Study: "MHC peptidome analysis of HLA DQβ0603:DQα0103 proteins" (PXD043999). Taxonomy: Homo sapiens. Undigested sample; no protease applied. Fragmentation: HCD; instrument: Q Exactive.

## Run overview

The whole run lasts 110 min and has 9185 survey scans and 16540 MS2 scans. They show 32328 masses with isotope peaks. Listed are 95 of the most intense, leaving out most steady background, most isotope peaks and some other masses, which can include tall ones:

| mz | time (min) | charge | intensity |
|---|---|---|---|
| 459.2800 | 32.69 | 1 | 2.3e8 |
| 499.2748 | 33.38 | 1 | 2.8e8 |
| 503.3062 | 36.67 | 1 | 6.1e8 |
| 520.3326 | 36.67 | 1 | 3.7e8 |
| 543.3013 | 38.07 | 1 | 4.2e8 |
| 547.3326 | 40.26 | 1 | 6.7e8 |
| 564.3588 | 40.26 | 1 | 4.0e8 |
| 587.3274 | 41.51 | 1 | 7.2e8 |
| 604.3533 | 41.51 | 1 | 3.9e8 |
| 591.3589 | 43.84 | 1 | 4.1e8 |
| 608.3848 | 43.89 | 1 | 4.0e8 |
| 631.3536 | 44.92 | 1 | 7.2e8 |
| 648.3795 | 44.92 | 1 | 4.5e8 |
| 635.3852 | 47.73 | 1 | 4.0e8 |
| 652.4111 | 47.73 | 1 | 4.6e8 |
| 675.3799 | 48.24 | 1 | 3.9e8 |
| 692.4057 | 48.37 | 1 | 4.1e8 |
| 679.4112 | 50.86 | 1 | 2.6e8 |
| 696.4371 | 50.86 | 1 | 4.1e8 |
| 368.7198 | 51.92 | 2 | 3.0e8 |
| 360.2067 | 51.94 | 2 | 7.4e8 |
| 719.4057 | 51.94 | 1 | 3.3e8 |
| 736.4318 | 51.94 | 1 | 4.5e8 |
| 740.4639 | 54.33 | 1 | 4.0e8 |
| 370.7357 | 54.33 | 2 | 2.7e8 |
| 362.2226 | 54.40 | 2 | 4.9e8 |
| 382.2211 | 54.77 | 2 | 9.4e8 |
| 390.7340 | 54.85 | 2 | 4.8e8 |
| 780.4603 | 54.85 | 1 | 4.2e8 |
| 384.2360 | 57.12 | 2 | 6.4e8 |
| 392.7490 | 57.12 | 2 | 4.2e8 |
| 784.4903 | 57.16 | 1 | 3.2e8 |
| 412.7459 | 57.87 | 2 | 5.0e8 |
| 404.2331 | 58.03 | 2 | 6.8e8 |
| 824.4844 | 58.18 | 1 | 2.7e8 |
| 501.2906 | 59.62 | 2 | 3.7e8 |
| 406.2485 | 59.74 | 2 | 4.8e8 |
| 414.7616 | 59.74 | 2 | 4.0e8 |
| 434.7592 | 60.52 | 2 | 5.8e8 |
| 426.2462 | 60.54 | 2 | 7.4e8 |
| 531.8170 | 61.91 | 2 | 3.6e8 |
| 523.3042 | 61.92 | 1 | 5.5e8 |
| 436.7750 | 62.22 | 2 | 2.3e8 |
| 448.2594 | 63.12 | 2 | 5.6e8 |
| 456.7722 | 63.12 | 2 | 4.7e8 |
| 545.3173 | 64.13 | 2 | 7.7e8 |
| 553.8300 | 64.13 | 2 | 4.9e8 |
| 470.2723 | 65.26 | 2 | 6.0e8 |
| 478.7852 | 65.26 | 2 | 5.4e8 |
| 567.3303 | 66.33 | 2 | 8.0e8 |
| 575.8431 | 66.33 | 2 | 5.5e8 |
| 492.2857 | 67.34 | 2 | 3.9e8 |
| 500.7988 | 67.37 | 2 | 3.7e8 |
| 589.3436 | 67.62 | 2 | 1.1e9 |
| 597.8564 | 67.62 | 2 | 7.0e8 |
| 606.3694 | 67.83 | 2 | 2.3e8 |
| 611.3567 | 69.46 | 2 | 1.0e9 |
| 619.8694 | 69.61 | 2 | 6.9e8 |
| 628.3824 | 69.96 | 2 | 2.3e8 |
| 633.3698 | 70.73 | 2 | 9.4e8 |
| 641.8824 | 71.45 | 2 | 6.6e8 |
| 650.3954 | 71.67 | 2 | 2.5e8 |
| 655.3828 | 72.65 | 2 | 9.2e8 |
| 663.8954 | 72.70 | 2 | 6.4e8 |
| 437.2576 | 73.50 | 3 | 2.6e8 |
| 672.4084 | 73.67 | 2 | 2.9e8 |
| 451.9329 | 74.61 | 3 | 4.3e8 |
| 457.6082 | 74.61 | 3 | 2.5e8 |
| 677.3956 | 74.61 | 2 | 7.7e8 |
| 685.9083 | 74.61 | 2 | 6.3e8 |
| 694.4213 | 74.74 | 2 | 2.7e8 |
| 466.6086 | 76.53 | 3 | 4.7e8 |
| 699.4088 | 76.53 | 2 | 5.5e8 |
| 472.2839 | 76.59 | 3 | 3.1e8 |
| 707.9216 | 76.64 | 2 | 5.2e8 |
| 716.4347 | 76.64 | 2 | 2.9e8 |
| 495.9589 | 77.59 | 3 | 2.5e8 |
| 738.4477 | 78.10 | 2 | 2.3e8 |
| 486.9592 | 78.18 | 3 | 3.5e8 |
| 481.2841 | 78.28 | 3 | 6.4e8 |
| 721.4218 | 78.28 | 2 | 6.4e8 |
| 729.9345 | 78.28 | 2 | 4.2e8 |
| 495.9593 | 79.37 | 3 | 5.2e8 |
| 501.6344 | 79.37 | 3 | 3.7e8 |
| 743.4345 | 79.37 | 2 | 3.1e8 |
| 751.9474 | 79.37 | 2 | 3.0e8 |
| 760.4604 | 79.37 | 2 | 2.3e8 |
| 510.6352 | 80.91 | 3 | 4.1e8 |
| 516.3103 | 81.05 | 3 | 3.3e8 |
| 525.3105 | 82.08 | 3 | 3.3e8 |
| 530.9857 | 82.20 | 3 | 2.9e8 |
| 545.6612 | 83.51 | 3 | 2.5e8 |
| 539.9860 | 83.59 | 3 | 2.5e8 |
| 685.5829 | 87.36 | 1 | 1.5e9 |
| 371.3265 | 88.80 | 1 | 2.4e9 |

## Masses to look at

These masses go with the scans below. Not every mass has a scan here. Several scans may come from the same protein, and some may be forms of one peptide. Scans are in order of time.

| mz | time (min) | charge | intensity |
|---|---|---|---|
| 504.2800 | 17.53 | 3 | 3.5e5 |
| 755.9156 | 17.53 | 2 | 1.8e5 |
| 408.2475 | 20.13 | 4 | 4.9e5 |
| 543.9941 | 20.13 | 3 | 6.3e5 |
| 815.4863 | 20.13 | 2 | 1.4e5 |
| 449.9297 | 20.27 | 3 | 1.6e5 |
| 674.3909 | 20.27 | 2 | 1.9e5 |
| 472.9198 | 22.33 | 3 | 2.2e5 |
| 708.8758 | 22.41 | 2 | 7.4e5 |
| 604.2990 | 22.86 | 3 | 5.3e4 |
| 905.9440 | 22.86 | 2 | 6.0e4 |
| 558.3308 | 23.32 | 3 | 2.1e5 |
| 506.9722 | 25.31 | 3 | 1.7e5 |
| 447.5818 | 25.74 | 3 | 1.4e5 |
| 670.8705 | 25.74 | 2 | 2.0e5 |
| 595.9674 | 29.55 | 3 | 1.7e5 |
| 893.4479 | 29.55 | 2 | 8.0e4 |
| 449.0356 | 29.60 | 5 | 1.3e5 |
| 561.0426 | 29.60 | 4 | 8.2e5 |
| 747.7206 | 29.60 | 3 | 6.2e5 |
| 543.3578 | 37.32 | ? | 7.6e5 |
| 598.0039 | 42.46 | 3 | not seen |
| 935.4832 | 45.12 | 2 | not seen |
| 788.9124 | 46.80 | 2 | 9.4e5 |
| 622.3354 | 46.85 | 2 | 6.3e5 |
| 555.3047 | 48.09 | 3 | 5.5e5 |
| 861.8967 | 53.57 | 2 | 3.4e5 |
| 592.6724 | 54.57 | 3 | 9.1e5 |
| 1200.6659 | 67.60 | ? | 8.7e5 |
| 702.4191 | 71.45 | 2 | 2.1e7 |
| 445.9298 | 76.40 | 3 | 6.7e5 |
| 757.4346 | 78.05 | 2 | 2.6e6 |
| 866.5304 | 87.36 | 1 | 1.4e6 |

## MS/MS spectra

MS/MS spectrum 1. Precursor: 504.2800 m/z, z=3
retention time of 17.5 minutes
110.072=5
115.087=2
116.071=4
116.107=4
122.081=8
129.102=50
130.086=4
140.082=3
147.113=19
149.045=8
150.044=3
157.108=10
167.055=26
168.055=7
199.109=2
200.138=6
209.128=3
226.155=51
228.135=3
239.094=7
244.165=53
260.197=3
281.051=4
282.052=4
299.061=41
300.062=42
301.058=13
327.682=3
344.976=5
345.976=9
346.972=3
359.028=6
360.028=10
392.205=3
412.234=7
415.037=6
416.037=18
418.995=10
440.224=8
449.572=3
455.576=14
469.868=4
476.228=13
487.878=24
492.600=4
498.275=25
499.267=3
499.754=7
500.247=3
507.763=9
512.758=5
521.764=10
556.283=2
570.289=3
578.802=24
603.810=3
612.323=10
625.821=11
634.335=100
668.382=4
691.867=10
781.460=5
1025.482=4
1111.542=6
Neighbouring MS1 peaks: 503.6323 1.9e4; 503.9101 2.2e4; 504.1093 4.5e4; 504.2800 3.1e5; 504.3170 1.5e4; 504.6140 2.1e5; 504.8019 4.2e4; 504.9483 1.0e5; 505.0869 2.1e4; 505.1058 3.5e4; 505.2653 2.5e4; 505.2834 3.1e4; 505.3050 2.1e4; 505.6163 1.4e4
Explained peaks:
m/z 147.11: y1 +K
m/z 244.17: y2 +P
m/z 327.68: b5++
m/z 392.21: b6++ +E
m/z 521.76: b9++ +GTT
m/z 570.29: b10++ +P
m/z 634.34: b11++ +K
m/z 129.10: y1-H2O
m/z 130.09: y1-NH3
m/z 226.16: y2-H2O
m/z 1025.48: b9-NH3
m/z 512.76: b9-H2O++
m/z 625.82: b11-NH3++
m/z 498.28: precursor-H2O+++
m/z 110.07: Imm-H
Peptide call: RHGFREGTTPKPK
Estimated confidence: very likely, 90%
Other candidates: -
Protein: Large ribosomal subunit protein eL37 (RPL37, P61927)

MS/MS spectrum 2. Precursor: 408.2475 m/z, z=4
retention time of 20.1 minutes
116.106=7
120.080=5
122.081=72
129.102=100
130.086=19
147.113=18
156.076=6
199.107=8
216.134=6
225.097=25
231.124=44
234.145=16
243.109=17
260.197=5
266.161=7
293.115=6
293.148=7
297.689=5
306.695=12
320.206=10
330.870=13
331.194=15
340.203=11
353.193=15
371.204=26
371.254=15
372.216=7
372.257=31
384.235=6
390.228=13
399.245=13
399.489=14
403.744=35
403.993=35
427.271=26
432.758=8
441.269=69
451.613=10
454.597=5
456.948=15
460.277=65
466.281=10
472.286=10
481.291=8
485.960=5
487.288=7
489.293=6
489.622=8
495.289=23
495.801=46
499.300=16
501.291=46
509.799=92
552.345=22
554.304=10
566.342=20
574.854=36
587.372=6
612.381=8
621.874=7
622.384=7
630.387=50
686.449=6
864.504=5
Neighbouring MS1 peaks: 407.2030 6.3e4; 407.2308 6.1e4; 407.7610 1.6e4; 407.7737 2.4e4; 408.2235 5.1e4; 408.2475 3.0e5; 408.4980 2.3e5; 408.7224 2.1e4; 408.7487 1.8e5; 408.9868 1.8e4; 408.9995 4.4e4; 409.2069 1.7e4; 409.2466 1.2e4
Explained peaks:
m/z 147.11: y1 +K
m/z 234.15: y2 +S
m/z 371.20: y3 +H
m/z 499.30: y4 +K
m/z 612.38: y5 +I
m/z 306.70: y5++
m/z 331.19: y8+++ +IEH
m/z 384.24: b3 +RIN
m/z 320.21: b5++ +VR
m/z 441.27: b7++ +IE
m/z 509.80: b8++ +H
m/z 340.20: b8+++
m/z 566.34: b9++ +I
m/z 630.39: b10++ +K
m/z 466.28: b11+++ +H
m/z 495.29: b12+++ +S
m/z 129.10: y1-H2O
m/z 130.09: y1-NH3
m/z 216.13: y2-H2O
m/z 353.19: y3-H2O
m/z 481.29: y4-H2O
m/z 297.69: y5-H2O++
m/z 622.38: b5-NH3
m/z 864.50: b7-NH3
m/z 432.76: b7-NH3++
m/z 501.29: b8-NH3++
m/z 621.87: b10-NH3++
m/z 403.74: precursor-H2O++++
m/z 403.99: precursor-NH3++++
m/z 225.10: int(HS)
m/z 266.16: int(KH)
Peptide call: RINVRIEHIKHSK
Estimated confidence: near certain, 99%
Other candidates: -
Protein: Large ribosomal subunit protein eL21 (RPL21, P46778)

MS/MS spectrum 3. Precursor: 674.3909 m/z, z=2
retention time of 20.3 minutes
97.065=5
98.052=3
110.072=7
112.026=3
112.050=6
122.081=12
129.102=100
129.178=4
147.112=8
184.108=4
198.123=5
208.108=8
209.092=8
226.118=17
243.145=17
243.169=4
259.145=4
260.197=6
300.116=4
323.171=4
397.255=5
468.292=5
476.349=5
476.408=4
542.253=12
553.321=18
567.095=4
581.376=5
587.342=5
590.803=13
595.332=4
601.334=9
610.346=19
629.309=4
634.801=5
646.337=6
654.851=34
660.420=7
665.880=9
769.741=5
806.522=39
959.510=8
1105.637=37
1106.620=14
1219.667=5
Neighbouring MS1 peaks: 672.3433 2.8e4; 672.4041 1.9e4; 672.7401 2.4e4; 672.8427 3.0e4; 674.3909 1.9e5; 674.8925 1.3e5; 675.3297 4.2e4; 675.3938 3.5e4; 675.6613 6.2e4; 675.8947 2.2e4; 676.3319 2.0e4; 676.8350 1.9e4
Explained peaks:
m/z 147.11: y1 +K
m/z 260.20: y2 +L
m/z 397.26: y3 +H
m/z 468.29: y4 +A
m/z 581.38: y5 +L
m/z 806.52: y7 +PK
m/z 1105.64: y10 +PSD
m/z 553.32: y10++
m/z 1219.67: y11 +N
m/z 610.35: y11++
m/z 243.15: b2 +KN
m/z 542.25: b5 +PSD
m/z 601.33: b11++
m/z 129.10: y1-H2O
m/z 243.17: y2-NH3
m/z 226.12: b2-NH3
m/z 323.17: b3-NH3
m/z 665.88: precursor-NH3++
m/z 300.12: int(PSD)
m/z 660.42: int(PKLAHL)
m/z 110.07: Imm-H
Peptide call: KNPSDPKLAHLK
Estimated confidence: near certain, 99%
Other candidates: -
Protein: Delta(14)-sterol reductase LBR (LBR, Q14739)

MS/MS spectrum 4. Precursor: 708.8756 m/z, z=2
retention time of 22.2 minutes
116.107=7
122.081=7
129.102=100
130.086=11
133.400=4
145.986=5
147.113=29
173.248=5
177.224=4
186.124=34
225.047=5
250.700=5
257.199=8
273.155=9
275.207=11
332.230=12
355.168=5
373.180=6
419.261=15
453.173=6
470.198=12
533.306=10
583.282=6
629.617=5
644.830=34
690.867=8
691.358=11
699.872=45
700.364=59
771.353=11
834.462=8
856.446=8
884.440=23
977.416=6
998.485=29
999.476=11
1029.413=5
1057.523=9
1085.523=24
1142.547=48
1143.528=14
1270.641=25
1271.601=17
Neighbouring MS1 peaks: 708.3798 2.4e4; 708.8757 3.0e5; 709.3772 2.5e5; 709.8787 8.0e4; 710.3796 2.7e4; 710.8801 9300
Explained peaks:
m/z 147.11: y1 +K
m/z 275.21: y2 +K
m/z 332.23: y3 +G
m/z 419.26: y4 +S
m/z 533.31: y5 +N
m/z 834.46: y8 +STL
m/z 355.17: b3 +(pyro)-QSR
m/z 470.20: b4 +D
m/z 583.28: b5 +I
m/z 771.35: b7 +ST
m/z 884.44: b8 +L
m/z 998.49: b9 +N
m/z 1085.52: b10 +S
m/z 1142.55: b11 +G
m/z 1270.64: b12 +K
m/z 129.10: y1-H2O
m/z 130.09: y1-NH3
m/z 453.17: b4-NH3
m/z 856.45: a8
m/z 1057.52: a10
m/z 699.87: precursor-H2O++
m/z 700.36: precursor-NH3++
m/z 186.12: int(GK)
m/z 273.16: int(SGK)
Peptide call: (pyro)-QSRDISTLNSGKK
Estimated confidence: near certain, 99%
Other candidates: -
Protein: Dolichyl-diphosphooligosaccharide--protein glycosyltransferase subunit 1 (RPN1, P04843)

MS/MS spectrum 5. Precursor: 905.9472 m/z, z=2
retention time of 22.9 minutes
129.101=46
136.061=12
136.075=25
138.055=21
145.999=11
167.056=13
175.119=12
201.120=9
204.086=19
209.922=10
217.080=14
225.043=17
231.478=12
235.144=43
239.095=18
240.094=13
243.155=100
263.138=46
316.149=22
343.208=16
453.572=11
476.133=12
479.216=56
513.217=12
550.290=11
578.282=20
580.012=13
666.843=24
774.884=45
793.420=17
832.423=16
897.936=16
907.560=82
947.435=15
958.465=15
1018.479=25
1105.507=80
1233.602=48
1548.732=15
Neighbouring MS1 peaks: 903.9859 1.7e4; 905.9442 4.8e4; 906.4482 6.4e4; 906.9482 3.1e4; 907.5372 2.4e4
Explained peaks:
m/z 947.44: y8
m/z 1018.48: y9 +A
m/z 1105.51: y10 +S
m/z 1233.60: y11 +K
m/z 666.84: y12++ +V
m/z 1548.73: y14 +TD
m/z 774.88: y14++
m/z 263.14: b2 +YV
m/z 479.22: b4 +TD
m/z 578.28: b5 +V
m/z 793.42: b7 +KS
m/z 832.42: b15++
m/z 235.14: a2
m/z 550.29: a5
m/z 217.08: int(TD)
m/z 316.15: int(VTD)
m/z 136.08: Imm-Y
Peptide call: YVTDVKSASERPSKDE
Estimated confidence: very likely, 90%
Other candidates: -
Protein: B- and T-lymphocyte attenuator (BTLA, Q7Z6A9)

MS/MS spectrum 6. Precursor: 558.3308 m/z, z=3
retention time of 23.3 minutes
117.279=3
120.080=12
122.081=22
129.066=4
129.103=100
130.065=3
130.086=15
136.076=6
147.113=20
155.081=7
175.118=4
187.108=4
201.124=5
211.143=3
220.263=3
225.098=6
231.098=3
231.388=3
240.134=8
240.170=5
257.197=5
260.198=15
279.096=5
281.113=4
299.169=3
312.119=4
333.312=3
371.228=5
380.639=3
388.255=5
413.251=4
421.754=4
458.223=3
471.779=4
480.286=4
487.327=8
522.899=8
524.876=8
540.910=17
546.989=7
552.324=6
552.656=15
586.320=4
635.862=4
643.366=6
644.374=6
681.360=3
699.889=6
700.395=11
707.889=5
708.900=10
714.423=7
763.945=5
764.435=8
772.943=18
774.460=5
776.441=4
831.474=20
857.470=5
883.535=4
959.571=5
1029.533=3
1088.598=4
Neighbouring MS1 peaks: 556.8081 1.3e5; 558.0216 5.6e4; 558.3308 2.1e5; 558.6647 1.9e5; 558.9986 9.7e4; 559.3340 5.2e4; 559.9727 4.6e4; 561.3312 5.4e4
Explained peaks:
m/z 147.11: y1 +K
m/z 260.20: y2 +L
m/z 388.26: y3 +Q
m/z 487.33: y4 +V
m/z 774.46: y6 +TW
m/z 831.47: y7 +G
m/z 959.57: y8 +K
m/z 480.29: y8++
m/z 1088.60: y9 +E
m/z 644.37: y11++ +AK
m/z 708.90: y12++ +E
m/z 772.94: y13++ +K
m/z 257.20: b2 +KK
m/z 129.10: b2++
m/z 714.42: b6
m/z 421.75: b7++ +K
m/z 643.37: b11++
m/z 763.95: b13++ +QL
m/z 130.09: y1-NH3
m/z 371.23: y3-NH3
m/z 471.78: y8-NH3++
m/z 635.86: y11-NH3++
m/z 699.89: y12-H2O++
m/z 700.40: y12-NH3++
m/z 764.44: y13-NH3++
m/z 240.17: b2-NH3
m/z 413.25: b7-NH3++
m/z 552.32: precursor-H2O+++
m/z 552.66: precursor-NH3+++
m/z 458.22: int(EAKE)
Peptide call: KKEAKEKGTWVQLK
Estimated confidence: near certain, 99%
Other candidates: -
Protein: Large ribosomal subunit protein eL21 (RPL21, P46778)

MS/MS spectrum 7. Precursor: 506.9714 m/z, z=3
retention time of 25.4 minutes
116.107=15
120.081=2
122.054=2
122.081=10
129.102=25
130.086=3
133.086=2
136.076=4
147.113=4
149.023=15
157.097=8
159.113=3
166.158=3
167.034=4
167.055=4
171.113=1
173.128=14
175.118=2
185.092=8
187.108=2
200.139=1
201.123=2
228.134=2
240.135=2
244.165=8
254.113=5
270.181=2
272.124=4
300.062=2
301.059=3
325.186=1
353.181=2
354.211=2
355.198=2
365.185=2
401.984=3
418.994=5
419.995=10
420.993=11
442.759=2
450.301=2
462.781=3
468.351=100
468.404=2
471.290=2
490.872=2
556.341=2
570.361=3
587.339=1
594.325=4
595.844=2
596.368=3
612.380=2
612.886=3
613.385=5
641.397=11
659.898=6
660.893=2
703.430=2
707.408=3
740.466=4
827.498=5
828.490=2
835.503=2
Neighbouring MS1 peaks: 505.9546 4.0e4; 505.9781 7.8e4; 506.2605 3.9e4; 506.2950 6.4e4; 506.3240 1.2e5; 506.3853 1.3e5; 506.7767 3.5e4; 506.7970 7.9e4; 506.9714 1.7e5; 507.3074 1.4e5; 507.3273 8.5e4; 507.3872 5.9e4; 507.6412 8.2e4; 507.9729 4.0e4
Explained peaks:
m/z 147.11: y1 +K
m/z 365.19: y3 +SM
m/z 594.33: y5 +TK
m/z 707.41: y6 +I
m/z 354.21: y6++
m/z 835.50: y7 +K
m/z 595.84: y10++ +NIQ
m/z 659.90: y11++ +K
m/z 201.12: b2 +SI
m/z 556.34: b5 +KNI
m/z 129.10: y1-H2O
m/z 130.09: y1-NH3
m/z 587.34: y10-NH3++
m/z 612.38: b11-H2O++
m/z 173.13: a2
Peptide call: SIKNIQKITKSMK
Estimated confidence: very likely, 90%
Other candidates: -
Protein: ATP synthase F(1) complex subunit gamma, mitochondrial (ATP5F1C, P36542)

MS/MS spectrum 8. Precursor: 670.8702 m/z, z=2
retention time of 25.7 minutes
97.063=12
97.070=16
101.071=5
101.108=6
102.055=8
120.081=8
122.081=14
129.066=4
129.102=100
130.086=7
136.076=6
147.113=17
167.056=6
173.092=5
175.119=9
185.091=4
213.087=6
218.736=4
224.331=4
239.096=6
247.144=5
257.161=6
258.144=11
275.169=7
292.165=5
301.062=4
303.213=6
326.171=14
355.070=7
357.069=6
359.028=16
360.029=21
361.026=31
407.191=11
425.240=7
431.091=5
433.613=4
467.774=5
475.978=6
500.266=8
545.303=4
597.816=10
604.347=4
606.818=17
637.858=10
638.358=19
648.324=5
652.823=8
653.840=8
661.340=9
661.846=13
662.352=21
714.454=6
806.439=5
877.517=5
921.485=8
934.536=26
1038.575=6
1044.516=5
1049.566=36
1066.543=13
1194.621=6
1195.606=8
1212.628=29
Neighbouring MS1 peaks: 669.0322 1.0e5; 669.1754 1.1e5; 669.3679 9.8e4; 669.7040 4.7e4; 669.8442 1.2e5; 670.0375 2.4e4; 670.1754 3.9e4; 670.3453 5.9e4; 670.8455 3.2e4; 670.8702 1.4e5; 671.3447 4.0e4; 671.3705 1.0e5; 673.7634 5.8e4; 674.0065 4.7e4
Explained peaks:
m/z 147.11: y1 +K
m/z 275.17: y2 +Q
m/z 714.45: y6
m/z 877.52: y7 +Y
m/z 934.54: y8 +G
m/z 467.77: y8++
m/z 1049.57: y9 +D
m/z 1212.63: y10 +Y
m/z 606.82: y10++
m/z 292.17: b2 +KY
m/z 407.19: b3 +D
m/z 1194.62: b10
m/z 597.82: b10++
m/z 129.10: y1-H2O
m/z 130.09: y1-NH3
m/z 257.16: y2-H2O
m/z 258.14: y2-NH3
m/z 1195.61: y10-NH3
m/z 101.11: a1
m/z 662.35: precursor-NH3++
m/z 101.07: Imm-Q
m/z 136.08: Imm-Y
Peptide call: KYDGYARVIQK
Estimated confidence: very likely, 95%
Other candidates: -
Protein: Unconventional myosin-Ie (MYO1E, Q12965)

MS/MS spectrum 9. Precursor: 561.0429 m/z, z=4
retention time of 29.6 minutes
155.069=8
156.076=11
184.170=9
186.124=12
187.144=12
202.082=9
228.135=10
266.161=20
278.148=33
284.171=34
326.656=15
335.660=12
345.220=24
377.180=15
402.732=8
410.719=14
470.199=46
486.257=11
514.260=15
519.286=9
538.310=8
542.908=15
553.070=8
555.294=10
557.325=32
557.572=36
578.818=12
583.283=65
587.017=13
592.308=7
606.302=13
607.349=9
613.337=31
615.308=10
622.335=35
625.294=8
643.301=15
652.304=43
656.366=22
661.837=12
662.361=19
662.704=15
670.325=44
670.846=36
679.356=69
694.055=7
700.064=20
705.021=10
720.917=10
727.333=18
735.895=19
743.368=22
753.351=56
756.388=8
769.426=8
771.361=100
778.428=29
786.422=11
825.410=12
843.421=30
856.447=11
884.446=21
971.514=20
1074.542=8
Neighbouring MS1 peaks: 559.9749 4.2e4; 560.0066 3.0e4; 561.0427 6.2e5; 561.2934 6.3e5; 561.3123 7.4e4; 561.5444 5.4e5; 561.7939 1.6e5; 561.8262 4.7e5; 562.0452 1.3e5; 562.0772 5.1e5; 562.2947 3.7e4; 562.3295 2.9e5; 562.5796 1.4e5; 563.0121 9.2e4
Compared with scan 4, this peptide measures about 824.41 Da heavier. Shared peaks include that scan's b4, b5, b7 and b8. Moved by the same mass: that scan's y1 to 971.51 (y8 here).
Explained peaks:
m/z 284.17: y2 +HK
m/z 514.26: y4 +TE
m/z 643.30: y5 +E
m/z 756.39: y6 +L
m/z 843.42: y7 +S
m/z 971.51: y8 +K
m/z 486.26: y8++
m/z 578.82: y10++ +GK
m/z 622.34: y11++ +S
m/z 679.36: y12++ +N
m/z 735.90: y13++ +L
m/z 786.42: y14++ +T
m/z 470.20: b4
m/z 583.28: b5 +I
m/z 335.66: b6++ +S
m/z 771.36: b7 +T
m/z 884.45: b8 +L
m/z 266.16: y2-H2O
m/z 625.29: y5-H2O
m/z 825.41: y7-H2O
m/z 670.85: y12-NH3++
m/z 652.30: b6-H2O
m/z 326.66: b6-H2O++
m/z 753.35: b7-H2O
m/z 377.18: b7-H2O++
m/z 743.37: a7
m/z 856.45: a8
m/z 186.12: int(GK)
m/z 202.08: int(NS)
m/z 228.14: int(LN)
Peptide call: (pyro)-QSRDISTLNSGKKSLETEHK
Estimated confidence: near certain, 99%
Other candidates: -
Protein: Dolichyl-diphosphooligosaccharide--protein glycosyltransferase subunit 1 (RPN1, P04843)

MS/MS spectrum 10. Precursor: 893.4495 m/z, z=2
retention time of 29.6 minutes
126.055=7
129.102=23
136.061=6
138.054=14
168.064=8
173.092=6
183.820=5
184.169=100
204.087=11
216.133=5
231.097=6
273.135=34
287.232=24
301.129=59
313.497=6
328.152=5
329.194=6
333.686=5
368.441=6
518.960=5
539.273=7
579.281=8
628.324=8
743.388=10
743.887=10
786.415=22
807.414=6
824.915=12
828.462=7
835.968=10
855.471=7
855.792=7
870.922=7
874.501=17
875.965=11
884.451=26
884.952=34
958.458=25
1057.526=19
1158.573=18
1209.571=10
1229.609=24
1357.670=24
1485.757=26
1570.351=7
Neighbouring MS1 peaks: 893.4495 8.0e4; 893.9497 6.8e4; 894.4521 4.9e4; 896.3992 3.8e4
Explained peaks:
m/z 173.09: y2 +PG
m/z 329.19: y3 +R
m/z 786.42: y7
m/z 958.46: y9 +GD
m/z 1057.53: y10 +V
m/z 1158.57: y11 +T
m/z 1229.61: y12 +A
m/z 1357.67: y13 +Q
m/z 1485.76: y14 +K
m/z 743.39: y14++
m/z 824.92: y15++ +Y
m/z 301.13: b2 +HY
m/z 628.32: b5 +KQA
m/z 807.41: b14++
m/z 539.27: b4-H2O
m/z 273.14: a2
m/z 884.45: precursor-H2O++
m/z 231.10: int(TE)
m/z 743.89: y14++ 13C
m/z 884.95: precursor-H2O++ 13C
Peptide call: HYKQATVGDINTERPG
Estimated confidence: near certain, 99%
Other candidates: -
Protein: Acyl-CoA-binding protein (DBI, P07108)

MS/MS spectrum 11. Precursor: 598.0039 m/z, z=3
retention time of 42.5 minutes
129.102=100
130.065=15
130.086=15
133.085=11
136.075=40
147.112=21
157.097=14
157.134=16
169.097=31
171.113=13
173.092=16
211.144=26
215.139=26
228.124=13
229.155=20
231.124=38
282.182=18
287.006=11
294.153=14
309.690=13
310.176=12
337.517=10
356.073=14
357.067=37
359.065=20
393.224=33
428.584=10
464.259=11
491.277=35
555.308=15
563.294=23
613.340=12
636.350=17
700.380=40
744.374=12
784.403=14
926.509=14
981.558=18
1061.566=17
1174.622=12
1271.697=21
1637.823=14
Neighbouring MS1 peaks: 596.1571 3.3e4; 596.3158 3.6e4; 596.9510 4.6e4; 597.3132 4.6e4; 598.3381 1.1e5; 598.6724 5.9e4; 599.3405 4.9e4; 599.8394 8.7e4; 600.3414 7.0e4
Explained peaks:
m/z 147.11: y1 +K
m/z 310.18: y2 +Y
m/z 1061.57: y8
m/z 1174.62: y9 +L
m/z 1271.70: y10 +P
m/z 636.35: y10++
m/z 555.31: y14+++
m/z 309.69: b6++
m/z 129.10: y1-H2O
m/z 130.09: y1-NH3
m/z 926.51: y7-CH4SO
m/z 136.08: Imm-Y
Peptide call: KHGVVPLATYM(ox)RIYK
Estimated confidence: very likely, 90%
Other candidates: -
Protein: Large ribosomal subunit protein eL21 (RPL21, P46778)

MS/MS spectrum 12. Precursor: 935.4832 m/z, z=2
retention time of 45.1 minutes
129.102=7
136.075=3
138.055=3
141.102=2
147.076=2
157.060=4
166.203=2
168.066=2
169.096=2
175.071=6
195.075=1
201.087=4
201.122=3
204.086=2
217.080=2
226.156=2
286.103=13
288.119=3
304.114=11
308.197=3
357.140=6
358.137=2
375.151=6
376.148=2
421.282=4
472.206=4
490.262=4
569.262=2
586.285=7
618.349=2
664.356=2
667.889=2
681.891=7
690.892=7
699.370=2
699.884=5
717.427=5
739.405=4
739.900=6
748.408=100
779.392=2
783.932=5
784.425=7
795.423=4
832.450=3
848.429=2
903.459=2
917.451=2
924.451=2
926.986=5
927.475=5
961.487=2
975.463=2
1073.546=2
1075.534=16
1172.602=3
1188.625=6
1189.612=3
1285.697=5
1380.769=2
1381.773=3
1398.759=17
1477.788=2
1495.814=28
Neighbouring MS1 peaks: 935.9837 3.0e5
Explained peaks:
m/z 490.26: y4
m/z 618.35: y5 +K
m/z 717.43: y6 +V
m/z 832.45: y7 +D
m/z 961.49: y8 +E
m/z 1075.53: y9 +N
m/z 1188.63: y10 +I
m/z 1398.76: y12 +PL
m/z 699.88: y12++
m/z 1495.81: y13 +P
m/z 748.41: y13++
m/z 783.93: y14++ +A
m/z 175.07: b2 +SS
m/z 304.11: b3 +E
m/z 375.15: b4 +A
m/z 472.21: b5 +P
m/z 569.26: b6 +P
m/z 795.42: b8 +LI
m/z 1380.77: y12-H2O
m/z 1477.79: y13-H2O
m/z 739.41: y13-H2O++
m/z 739.90: y13-NH3++
m/z 157.06: b2-H2O
m/z 286.10: b3-H2O
m/z 357.14: b4-H2O
m/z 147.08: a2
m/z 141.10: int(AP-CO)
m/z 169.10: int(AP)
m/z 201.09: int(EA)
m/z 201.12: int(TV)
m/z 217.08: int(SE)
m/z 288.12: int(SEA)
m/z 308.20: int(PPL)
m/z 421.28: int(PPLI)
m/z 1381.77: y12-H2O 13C
Peptide call: SSEAPPLINEDVKRTVD
Estimated confidence: near certain, 99%
Other candidates: -
Protein: Dolichyl-diphosphooligosaccharide--protein glycosyltransferase subunit 1 (RPN1, P04843)

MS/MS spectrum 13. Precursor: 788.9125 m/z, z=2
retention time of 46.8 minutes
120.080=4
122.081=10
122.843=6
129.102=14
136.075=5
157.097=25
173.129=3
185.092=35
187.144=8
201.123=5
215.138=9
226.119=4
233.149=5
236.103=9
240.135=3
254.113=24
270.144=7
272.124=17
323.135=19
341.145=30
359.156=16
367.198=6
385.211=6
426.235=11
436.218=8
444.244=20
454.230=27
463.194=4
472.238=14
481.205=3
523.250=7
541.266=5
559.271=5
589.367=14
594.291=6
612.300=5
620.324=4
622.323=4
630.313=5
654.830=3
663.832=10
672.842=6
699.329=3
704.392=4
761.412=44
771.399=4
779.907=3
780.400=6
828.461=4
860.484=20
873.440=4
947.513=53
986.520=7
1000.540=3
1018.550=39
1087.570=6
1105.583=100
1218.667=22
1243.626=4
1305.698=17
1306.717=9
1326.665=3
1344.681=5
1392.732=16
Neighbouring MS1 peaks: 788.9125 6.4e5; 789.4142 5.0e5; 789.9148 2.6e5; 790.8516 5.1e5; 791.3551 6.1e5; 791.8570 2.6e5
Explained peaks:
m/z 233.15: y2 +IT
m/z 589.37: y5 +RVT
m/z 704.39: y6 +D
m/z 761.41: y7 +G
m/z 860.48: y8 +V
m/z 947.51: y9 +S
m/z 1018.55: y10 +A
m/z 1105.58: y11 +S
m/z 1218.67: y12 +L
m/z 1305.70: y13 +S
m/z 1392.73: y14 +S
m/z 185.09: b2 +SP
m/z 272.12: b3 +S
m/z 359.16: b4 +S
m/z 472.24: b5 +L
m/z 559.27: b6 +S
m/z 630.31: b7 +A
m/z 873.44: b10 +SVG
m/z 1243.63: b13 +DRV
m/z 622.32: b13++
m/z 1344.68: b14 +T
m/z 672.84: b14++
m/z 215.14: y2-H2O
m/z 1000.54: y10-H2O
m/z 1087.57: y11-H2O
m/z 254.11: b3-H2O
m/z 341.15: b4-H2O
m/z 454.23: b5-H2O
m/z 541.27: b6-H2O
m/z 612.30: b7-H2O
m/z 699.33: b8-H2O
m/z 1326.67: b14-H2O
m/z 663.83: b14-H2O++
m/z 157.10: a2
m/z 444.24: a5
m/z 779.91: precursor-H2O++
m/z 780.40: precursor-NH3++
m/z 173.13: int(SL-CO)
m/z 201.12: int(SL)
Peptide call: SPSSLSASVGDRVTIT
Estimated confidence: near certain, 99%
Other candidates: -
Protein: Immunoglobulin kappa variable 1D-16 (IGKV1D-16, P01601) (or a close relative)

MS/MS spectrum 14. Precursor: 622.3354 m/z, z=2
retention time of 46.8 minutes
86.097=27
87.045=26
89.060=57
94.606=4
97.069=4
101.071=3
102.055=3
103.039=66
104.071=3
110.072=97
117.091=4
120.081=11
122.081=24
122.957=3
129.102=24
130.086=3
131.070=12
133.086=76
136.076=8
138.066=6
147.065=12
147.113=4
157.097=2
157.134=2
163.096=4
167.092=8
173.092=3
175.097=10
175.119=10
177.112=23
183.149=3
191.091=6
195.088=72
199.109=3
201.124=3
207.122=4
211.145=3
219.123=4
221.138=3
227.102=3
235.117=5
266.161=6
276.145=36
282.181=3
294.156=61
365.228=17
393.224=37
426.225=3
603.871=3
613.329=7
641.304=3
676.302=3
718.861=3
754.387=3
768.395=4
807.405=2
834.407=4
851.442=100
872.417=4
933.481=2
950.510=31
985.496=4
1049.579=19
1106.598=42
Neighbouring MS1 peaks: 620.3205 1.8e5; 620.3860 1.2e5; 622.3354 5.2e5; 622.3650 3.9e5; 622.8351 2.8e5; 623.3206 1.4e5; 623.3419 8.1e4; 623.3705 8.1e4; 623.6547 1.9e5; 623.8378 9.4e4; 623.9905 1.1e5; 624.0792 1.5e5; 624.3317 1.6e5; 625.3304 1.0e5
Explained peaks:
m/z 175.12: y1 +R
m/z 641.30: y5
m/z 754.39: y6 +L
m/z 851.44: y7 +P
m/z 426.23: y7++
m/z 950.51: y8 +V
m/z 1049.58: y9 +V
m/z 1106.60: y10 +G
m/z 195.09: b2 +HG
m/z 294.16: b3 +V
m/z 393.22: b4 +V
m/z 933.48: y8-NH3
m/z 276.15: b3-H2O
m/z 167.09: a2
m/z 266.16: a3
m/z 365.23: a4
m/z 613.33: precursor-H2O++
m/z 129.10: int(GV-CO)
m/z 157.10: int(GV)
m/z 173.09: int(AT)
m/z 183.15: int(PL-CO)
m/z 211.15: int(PL)
m/z 282.18: int(PLA)
m/z 86.10: Imm-L/I
m/z 110.07: Imm-H
m/z 136.08: Imm-Y
Peptide call: HGVVPLATYMR
Estimated confidence: near certain, 98%
Other candidates: -
Protein: Large ribosomal subunit protein eL21 (RPL21, P46778)

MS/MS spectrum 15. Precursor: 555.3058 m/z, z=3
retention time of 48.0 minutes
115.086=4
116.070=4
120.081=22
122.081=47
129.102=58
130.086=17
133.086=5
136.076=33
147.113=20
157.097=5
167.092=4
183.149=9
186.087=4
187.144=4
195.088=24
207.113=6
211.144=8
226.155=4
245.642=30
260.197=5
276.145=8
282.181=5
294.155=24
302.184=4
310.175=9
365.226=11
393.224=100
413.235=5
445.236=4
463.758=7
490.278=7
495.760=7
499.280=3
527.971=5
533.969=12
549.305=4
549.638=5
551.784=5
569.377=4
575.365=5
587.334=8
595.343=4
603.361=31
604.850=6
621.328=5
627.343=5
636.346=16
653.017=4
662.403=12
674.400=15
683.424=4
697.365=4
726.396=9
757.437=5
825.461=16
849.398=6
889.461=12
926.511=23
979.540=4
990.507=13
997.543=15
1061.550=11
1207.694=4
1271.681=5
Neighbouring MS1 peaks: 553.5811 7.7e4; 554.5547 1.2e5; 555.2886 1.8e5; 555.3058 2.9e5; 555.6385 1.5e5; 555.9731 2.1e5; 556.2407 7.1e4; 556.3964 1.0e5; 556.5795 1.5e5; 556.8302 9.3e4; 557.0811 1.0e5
Compared with scan 11, this peptide measures about 128.09 Da lighter. Recurring here: that scan's y1, y2, y8, y10 and y10++. Moved by the same mass, divided by the ion's charge: scan 11's b6++ to 245.64 (b5++ here).
Explained peaks:
m/z 147.11: y1 +K
m/z 310.18: y2 +Y
m/z 726.40: y5 +M(ox)RI
m/z 889.46: y6 +Y
m/z 445.24: y6++
m/z 990.51: y7 +T
m/z 495.76: y7++
m/z 1061.55: y8 +A
m/z 1271.68: y10 +PL
m/z 636.35: y10++
m/z 195.09: b2 +HG
m/z 294.16: b3 +V
m/z 393.22: b4 +V
m/z 490.28: b5 +P
m/z 245.64: b5++
m/z 603.36: b6 +L
m/z 302.18: b6++
m/z 674.40: b7 +A
m/z 621.33: b11++
m/z 129.10: y1-H2O
m/z 130.09: y1-NH3
m/z 662.40: y5-CH4SO
m/z 825.46: y6-CH4SO
m/z 413.24: y6-CH4SO++
m/z 926.51: y7-CH4SO
m/z 463.76: y7-CH4SO++
m/z 997.54: y8-CH4SO
m/z 627.34: y10-H2O++
m/z 276.15: b3-H2O
m/z 757.44: b8-H2O
m/z 167.09: a2
m/z 575.37: a6
m/z 533.97: precursor-CH4SO+++
m/z 549.31: precursor-H2O+++
m/z 157.10: int(GV)
m/z 183.15: int(PL-CO)
m/z 211.14: int(PL)
m/z 282.18: int(PLA)
m/z 136.08: Imm-Y
m/z 549.64: precursor-H2O+++ 13C
Peptide call: HGVVPLATYM(ox)RIYK
Estimated confidence: near certain, 99%
Other candidates: -
Protein: Large ribosomal subunit protein eL21 (RPL21, P46778)

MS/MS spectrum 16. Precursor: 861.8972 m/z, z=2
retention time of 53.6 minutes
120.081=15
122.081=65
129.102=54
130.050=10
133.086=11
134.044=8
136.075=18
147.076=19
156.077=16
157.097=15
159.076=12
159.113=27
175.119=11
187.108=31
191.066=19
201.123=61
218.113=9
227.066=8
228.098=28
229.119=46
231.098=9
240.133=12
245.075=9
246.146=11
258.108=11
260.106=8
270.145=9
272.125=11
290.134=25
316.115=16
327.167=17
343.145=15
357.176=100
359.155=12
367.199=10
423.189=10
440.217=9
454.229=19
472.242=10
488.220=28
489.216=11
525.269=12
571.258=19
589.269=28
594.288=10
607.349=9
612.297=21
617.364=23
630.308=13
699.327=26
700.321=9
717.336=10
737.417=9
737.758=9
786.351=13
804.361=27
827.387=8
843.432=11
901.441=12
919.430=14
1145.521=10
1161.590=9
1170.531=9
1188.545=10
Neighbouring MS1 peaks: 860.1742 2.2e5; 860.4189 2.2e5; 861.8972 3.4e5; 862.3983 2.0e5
Explained peaks:
m/z 134.04: y1 +D
m/z 191.07: y2 +G
m/z 290.13: y3 +V
m/z 919.43: y10
m/z 229.12: b2 +DI
m/z 357.18: b3 +Q
m/z 488.22: b4 +M
m/z 589.27: b5 +T
m/z 717.34: b6 +Q
m/z 804.36: b7 +S
m/z 1188.55: b11
m/z 272.13: y3-H2O
m/z 359.16: y4-H2O
m/z 630.31: y7-H2O
m/z 901.44: y10-H2O
m/z 571.26: b5-H2O
m/z 699.33: b6-H2O
m/z 786.35: b7-H2O
m/z 1170.53: b11-H2O
m/z 201.12: a2
m/z 129.10: int(VG-CO)
m/z 157.10: int(VG)
m/z 159.08: int(SA)
m/z 159.11: int(SV-CO)
m/z 187.11: int(SV)
m/z 260.11: int(QM)
m/z 472.24: int(PSSLS)
m/z 489.22: int(QMTQ)
Peptide call: DIQMTQSPSSLSASVGD
Estimated confidence: near certain, 99%
Other candidates: -
Protein: Immunoglobulin kappa variable 1D-16 (IGKV1D-16, P01601) (or a close relative)

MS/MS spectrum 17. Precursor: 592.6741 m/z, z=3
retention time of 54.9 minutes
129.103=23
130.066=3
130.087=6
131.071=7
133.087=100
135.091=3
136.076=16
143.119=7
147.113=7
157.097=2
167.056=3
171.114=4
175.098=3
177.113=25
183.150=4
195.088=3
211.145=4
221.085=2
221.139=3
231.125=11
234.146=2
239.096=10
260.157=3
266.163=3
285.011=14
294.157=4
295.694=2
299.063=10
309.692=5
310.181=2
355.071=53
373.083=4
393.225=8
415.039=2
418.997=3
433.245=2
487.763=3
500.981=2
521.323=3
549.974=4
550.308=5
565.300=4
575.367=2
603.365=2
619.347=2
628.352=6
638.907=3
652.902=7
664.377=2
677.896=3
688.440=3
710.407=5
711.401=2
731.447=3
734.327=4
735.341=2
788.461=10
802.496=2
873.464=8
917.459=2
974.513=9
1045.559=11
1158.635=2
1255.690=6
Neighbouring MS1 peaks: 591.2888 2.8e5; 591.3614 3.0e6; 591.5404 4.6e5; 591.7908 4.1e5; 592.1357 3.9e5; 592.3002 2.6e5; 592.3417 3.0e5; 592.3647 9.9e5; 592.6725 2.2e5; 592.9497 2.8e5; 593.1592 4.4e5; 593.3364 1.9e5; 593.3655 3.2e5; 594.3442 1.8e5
Relative to scan 11, this peptide measures about 15.99 Da lighter. Shared peaks include that scan's b6++, y1 and y2. Moved by the same mass, divided by the ion's charge: that scan's y8 to 1045.56, y9 to 1158.64, y10 to 1255.69, y10++ to 628.35, y14+++ to 549.97.
Explained peaks:
m/z 147.11: y1 +K
m/z 310.18: y2 +Y
m/z 710.41: y5 +MRI
m/z 873.46: y6 +Y
m/z 974.51: y7 +T
m/z 487.76: y7++
m/z 1045.56: y8 +A
m/z 1158.64: y9 +L
m/z 1255.69: y10 +P
m/z 628.35: y10++
m/z 677.90: y11++ +V
m/z 549.97: y14+++ +HGV
m/z 266.16: b2 +KH
m/z 521.32: b5 +GVV
m/z 309.69: b6++ +P
m/z 731.45: b7 +L
m/z 802.50: b8 +A
m/z 129.10: y1-H2O
m/z 130.09: y1-NH3
m/z 619.35: y10-H2O++
m/z 294.16: int(HGV)
m/z 393.23: int(HGVV)
m/z 136.08: Imm-Y
m/z 550.31: y14+++ 13C
Peptide call: KHGVVPLATYMRIYK
Estimated confidence: near certain, 99%
Other candidates: -
Protein: Large ribosomal subunit protein eL21 (RPL21, P46778)

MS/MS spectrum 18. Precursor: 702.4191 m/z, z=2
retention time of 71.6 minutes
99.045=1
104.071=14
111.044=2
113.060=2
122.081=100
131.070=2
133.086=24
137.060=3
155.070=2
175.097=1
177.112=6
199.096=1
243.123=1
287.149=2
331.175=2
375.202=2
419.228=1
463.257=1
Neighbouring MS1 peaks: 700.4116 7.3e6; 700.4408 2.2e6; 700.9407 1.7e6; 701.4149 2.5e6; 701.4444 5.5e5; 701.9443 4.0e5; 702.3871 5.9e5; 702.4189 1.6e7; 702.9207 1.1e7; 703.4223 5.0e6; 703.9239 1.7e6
Explained peaks: nothing assigned
Peptide call: unassigned

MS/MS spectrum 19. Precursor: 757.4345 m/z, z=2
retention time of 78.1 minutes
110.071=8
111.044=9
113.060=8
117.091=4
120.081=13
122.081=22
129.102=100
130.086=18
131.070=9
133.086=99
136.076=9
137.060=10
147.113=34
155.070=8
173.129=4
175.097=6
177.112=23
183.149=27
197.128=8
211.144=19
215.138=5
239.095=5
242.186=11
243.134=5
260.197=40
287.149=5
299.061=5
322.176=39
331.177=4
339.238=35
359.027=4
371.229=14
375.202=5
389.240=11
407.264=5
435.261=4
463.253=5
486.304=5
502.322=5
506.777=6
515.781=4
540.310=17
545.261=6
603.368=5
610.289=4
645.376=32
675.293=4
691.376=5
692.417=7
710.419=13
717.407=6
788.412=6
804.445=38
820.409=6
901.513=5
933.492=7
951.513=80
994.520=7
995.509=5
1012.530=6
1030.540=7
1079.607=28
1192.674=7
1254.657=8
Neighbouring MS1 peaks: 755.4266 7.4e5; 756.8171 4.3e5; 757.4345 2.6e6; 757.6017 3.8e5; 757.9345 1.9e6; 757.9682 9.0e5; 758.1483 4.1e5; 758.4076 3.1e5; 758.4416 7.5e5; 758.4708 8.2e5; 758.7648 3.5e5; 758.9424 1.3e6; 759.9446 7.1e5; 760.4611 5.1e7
Explained peaks:
m/z 147.11: y1 +K
m/z 260.20: y2 +L
m/z 389.24: y3 +E
m/z 502.32: y4 +L
m/z 603.37: y5 +T
m/z 717.41: y6 +N
m/z 804.45: y7 +S
m/z 951.51: y8 +F
m/z 1079.61: y9 +K
m/z 540.31: y9++
m/z 645.38: y11++ +PL
m/z 322.18: b3 +(pyro)-QLP
m/z 435.26: b4 +L
m/z 710.42: b6 +KF
m/z 506.78: b9++ +SNT
m/z 1254.66: b11 +LE
m/z 129.10: y1-H2O
m/z 130.09: y1-NH3
m/z 242.19: y2-H2O
m/z 371.23: y3-H2O
m/z 933.49: y8-H2O
m/z 692.42: b6-H2O
m/z 995.51: b9-NH3
m/z 197.13: a2
m/z 407.26: a4
m/z 183.15: int(LP-CO)
m/z 211.14: int(LP)
m/z 215.14: int(TL)
m/z 243.13: int(LE)
m/z 339.24: int(PLK)
m/z 486.30: int(PLKF)
m/z 120.08: Imm-F
Peptide call: (pyro)-QLPLKFSNTLELK
Estimated confidence: near certain, 99%
Other candidates: -
Protein: Unconventional myosin-Ie (MYO1E, Q12965)

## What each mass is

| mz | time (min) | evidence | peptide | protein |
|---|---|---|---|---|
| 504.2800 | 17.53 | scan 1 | RHGFREGTTPKPK | RPL37 |
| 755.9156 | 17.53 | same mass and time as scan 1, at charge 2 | RHGFREGTTPKPK | RPL37 |
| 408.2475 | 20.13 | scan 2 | RINVRIEHIKHSK | RPL21 |
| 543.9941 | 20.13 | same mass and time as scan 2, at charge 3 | RINVRIEHIKHSK | RPL21 |
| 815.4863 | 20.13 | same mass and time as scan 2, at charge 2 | RINVRIEHIKHSK | RPL21 |
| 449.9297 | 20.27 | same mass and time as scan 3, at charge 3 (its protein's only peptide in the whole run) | KNPSDPKLAHLK | LBR (rests on one peptide) |
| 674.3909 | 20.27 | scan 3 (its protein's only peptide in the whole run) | KNPSDPKLAHLK | LBR (rests on one peptide) |
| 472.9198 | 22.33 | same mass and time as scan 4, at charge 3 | (pyro)-QSRDISTLNSGKK | RPN1 |
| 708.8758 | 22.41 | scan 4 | (pyro)-QSRDISTLNSGKK | RPN1 |
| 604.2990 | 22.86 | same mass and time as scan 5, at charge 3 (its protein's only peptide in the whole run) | YVTDVKSASERPSKDE | BTLA (rests on one peptide) |
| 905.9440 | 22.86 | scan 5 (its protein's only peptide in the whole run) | YVTDVKSASERPSKDE | BTLA (rests on one peptide) |
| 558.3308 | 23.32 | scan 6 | KKEAKEKGTWVQLK | RPL21 |
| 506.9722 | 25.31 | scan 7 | SIKNIQKITKSMK | ATP5F1C |
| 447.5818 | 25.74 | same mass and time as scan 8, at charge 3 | KYDGYARVIQK | MYO1E |
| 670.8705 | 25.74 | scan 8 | KYDGYARVIQK | MYO1E |
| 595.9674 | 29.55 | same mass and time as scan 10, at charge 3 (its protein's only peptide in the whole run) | HYKQATVGDINTERPG | DBI (rests on one peptide) |
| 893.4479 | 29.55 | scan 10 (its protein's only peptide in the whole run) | HYKQATVGDINTERPG | DBI (rests on one peptide) |
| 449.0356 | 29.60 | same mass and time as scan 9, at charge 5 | (pyro)-QSRDISTLNSGKKSLETEHK | RPN1 |
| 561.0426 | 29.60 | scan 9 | (pyro)-QSRDISTLNSGKKSLETEHK | RPN1 |
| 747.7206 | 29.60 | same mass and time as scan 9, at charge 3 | (pyro)-QSRDISTLNSGKKSLETEHK | RPN1 |
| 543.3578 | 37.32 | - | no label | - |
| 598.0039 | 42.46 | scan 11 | KHGVVPLATYM(ox)RIYK | RPL21 |
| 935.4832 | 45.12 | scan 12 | SSEAPPLINEDVKRTVD | RPN1 |
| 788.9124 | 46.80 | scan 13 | SPSSLSASVGDRVTIT | IGKV1D-16 (or a close relative) |
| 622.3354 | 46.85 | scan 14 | HGVVPLATYMR | RPL21 |
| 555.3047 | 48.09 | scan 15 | HGVVPLATYM(ox)RIYK | RPL21 |
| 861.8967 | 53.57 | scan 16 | DIQMTQSPSSLSASVGD | IGKV1D-16 (or a close relative) |
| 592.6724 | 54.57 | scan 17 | KHGVVPLATYMRIYK | RPL21 |
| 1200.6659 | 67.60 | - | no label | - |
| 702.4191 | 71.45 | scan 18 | probably an ethoxylated polymer, one of a series 44.026 Da apart in neutral mass | - |
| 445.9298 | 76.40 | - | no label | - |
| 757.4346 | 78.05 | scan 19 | (pyro)-QLPLKFSNTLELK | MYO1E |
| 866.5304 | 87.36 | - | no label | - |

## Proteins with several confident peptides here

- Scans 2, 6, 11, 14, 15 and 17: 5 peptides of Large ribosomal subunit protein eL21 (RPL21, P46778). These scans cover residues 21-35, 88-100 and 116-129 of its 160 residues.
- Scans 4, 9 and 12: 3 peptides of Dolichyl-diphosphooligosaccharide--protein glycosyltransferase subunit 1 (RPN1, P04843). These scans cover residues 25-41 and 505-524 of its 607 residues.
- Scans 8 and 19: 2 peptides of Unconventional myosin-Ie (MYO1E, Q12965). These scans cover residues 694-704 and 868-880 of its 1108 residues.
- Scans 13 and 16: 2 peptides of Immunoglobulin kappa variable 1D-16 (IGKV1D-16, P01601). These scans cover residues 23-44 of its 117 residues. Each could also come from a close relative.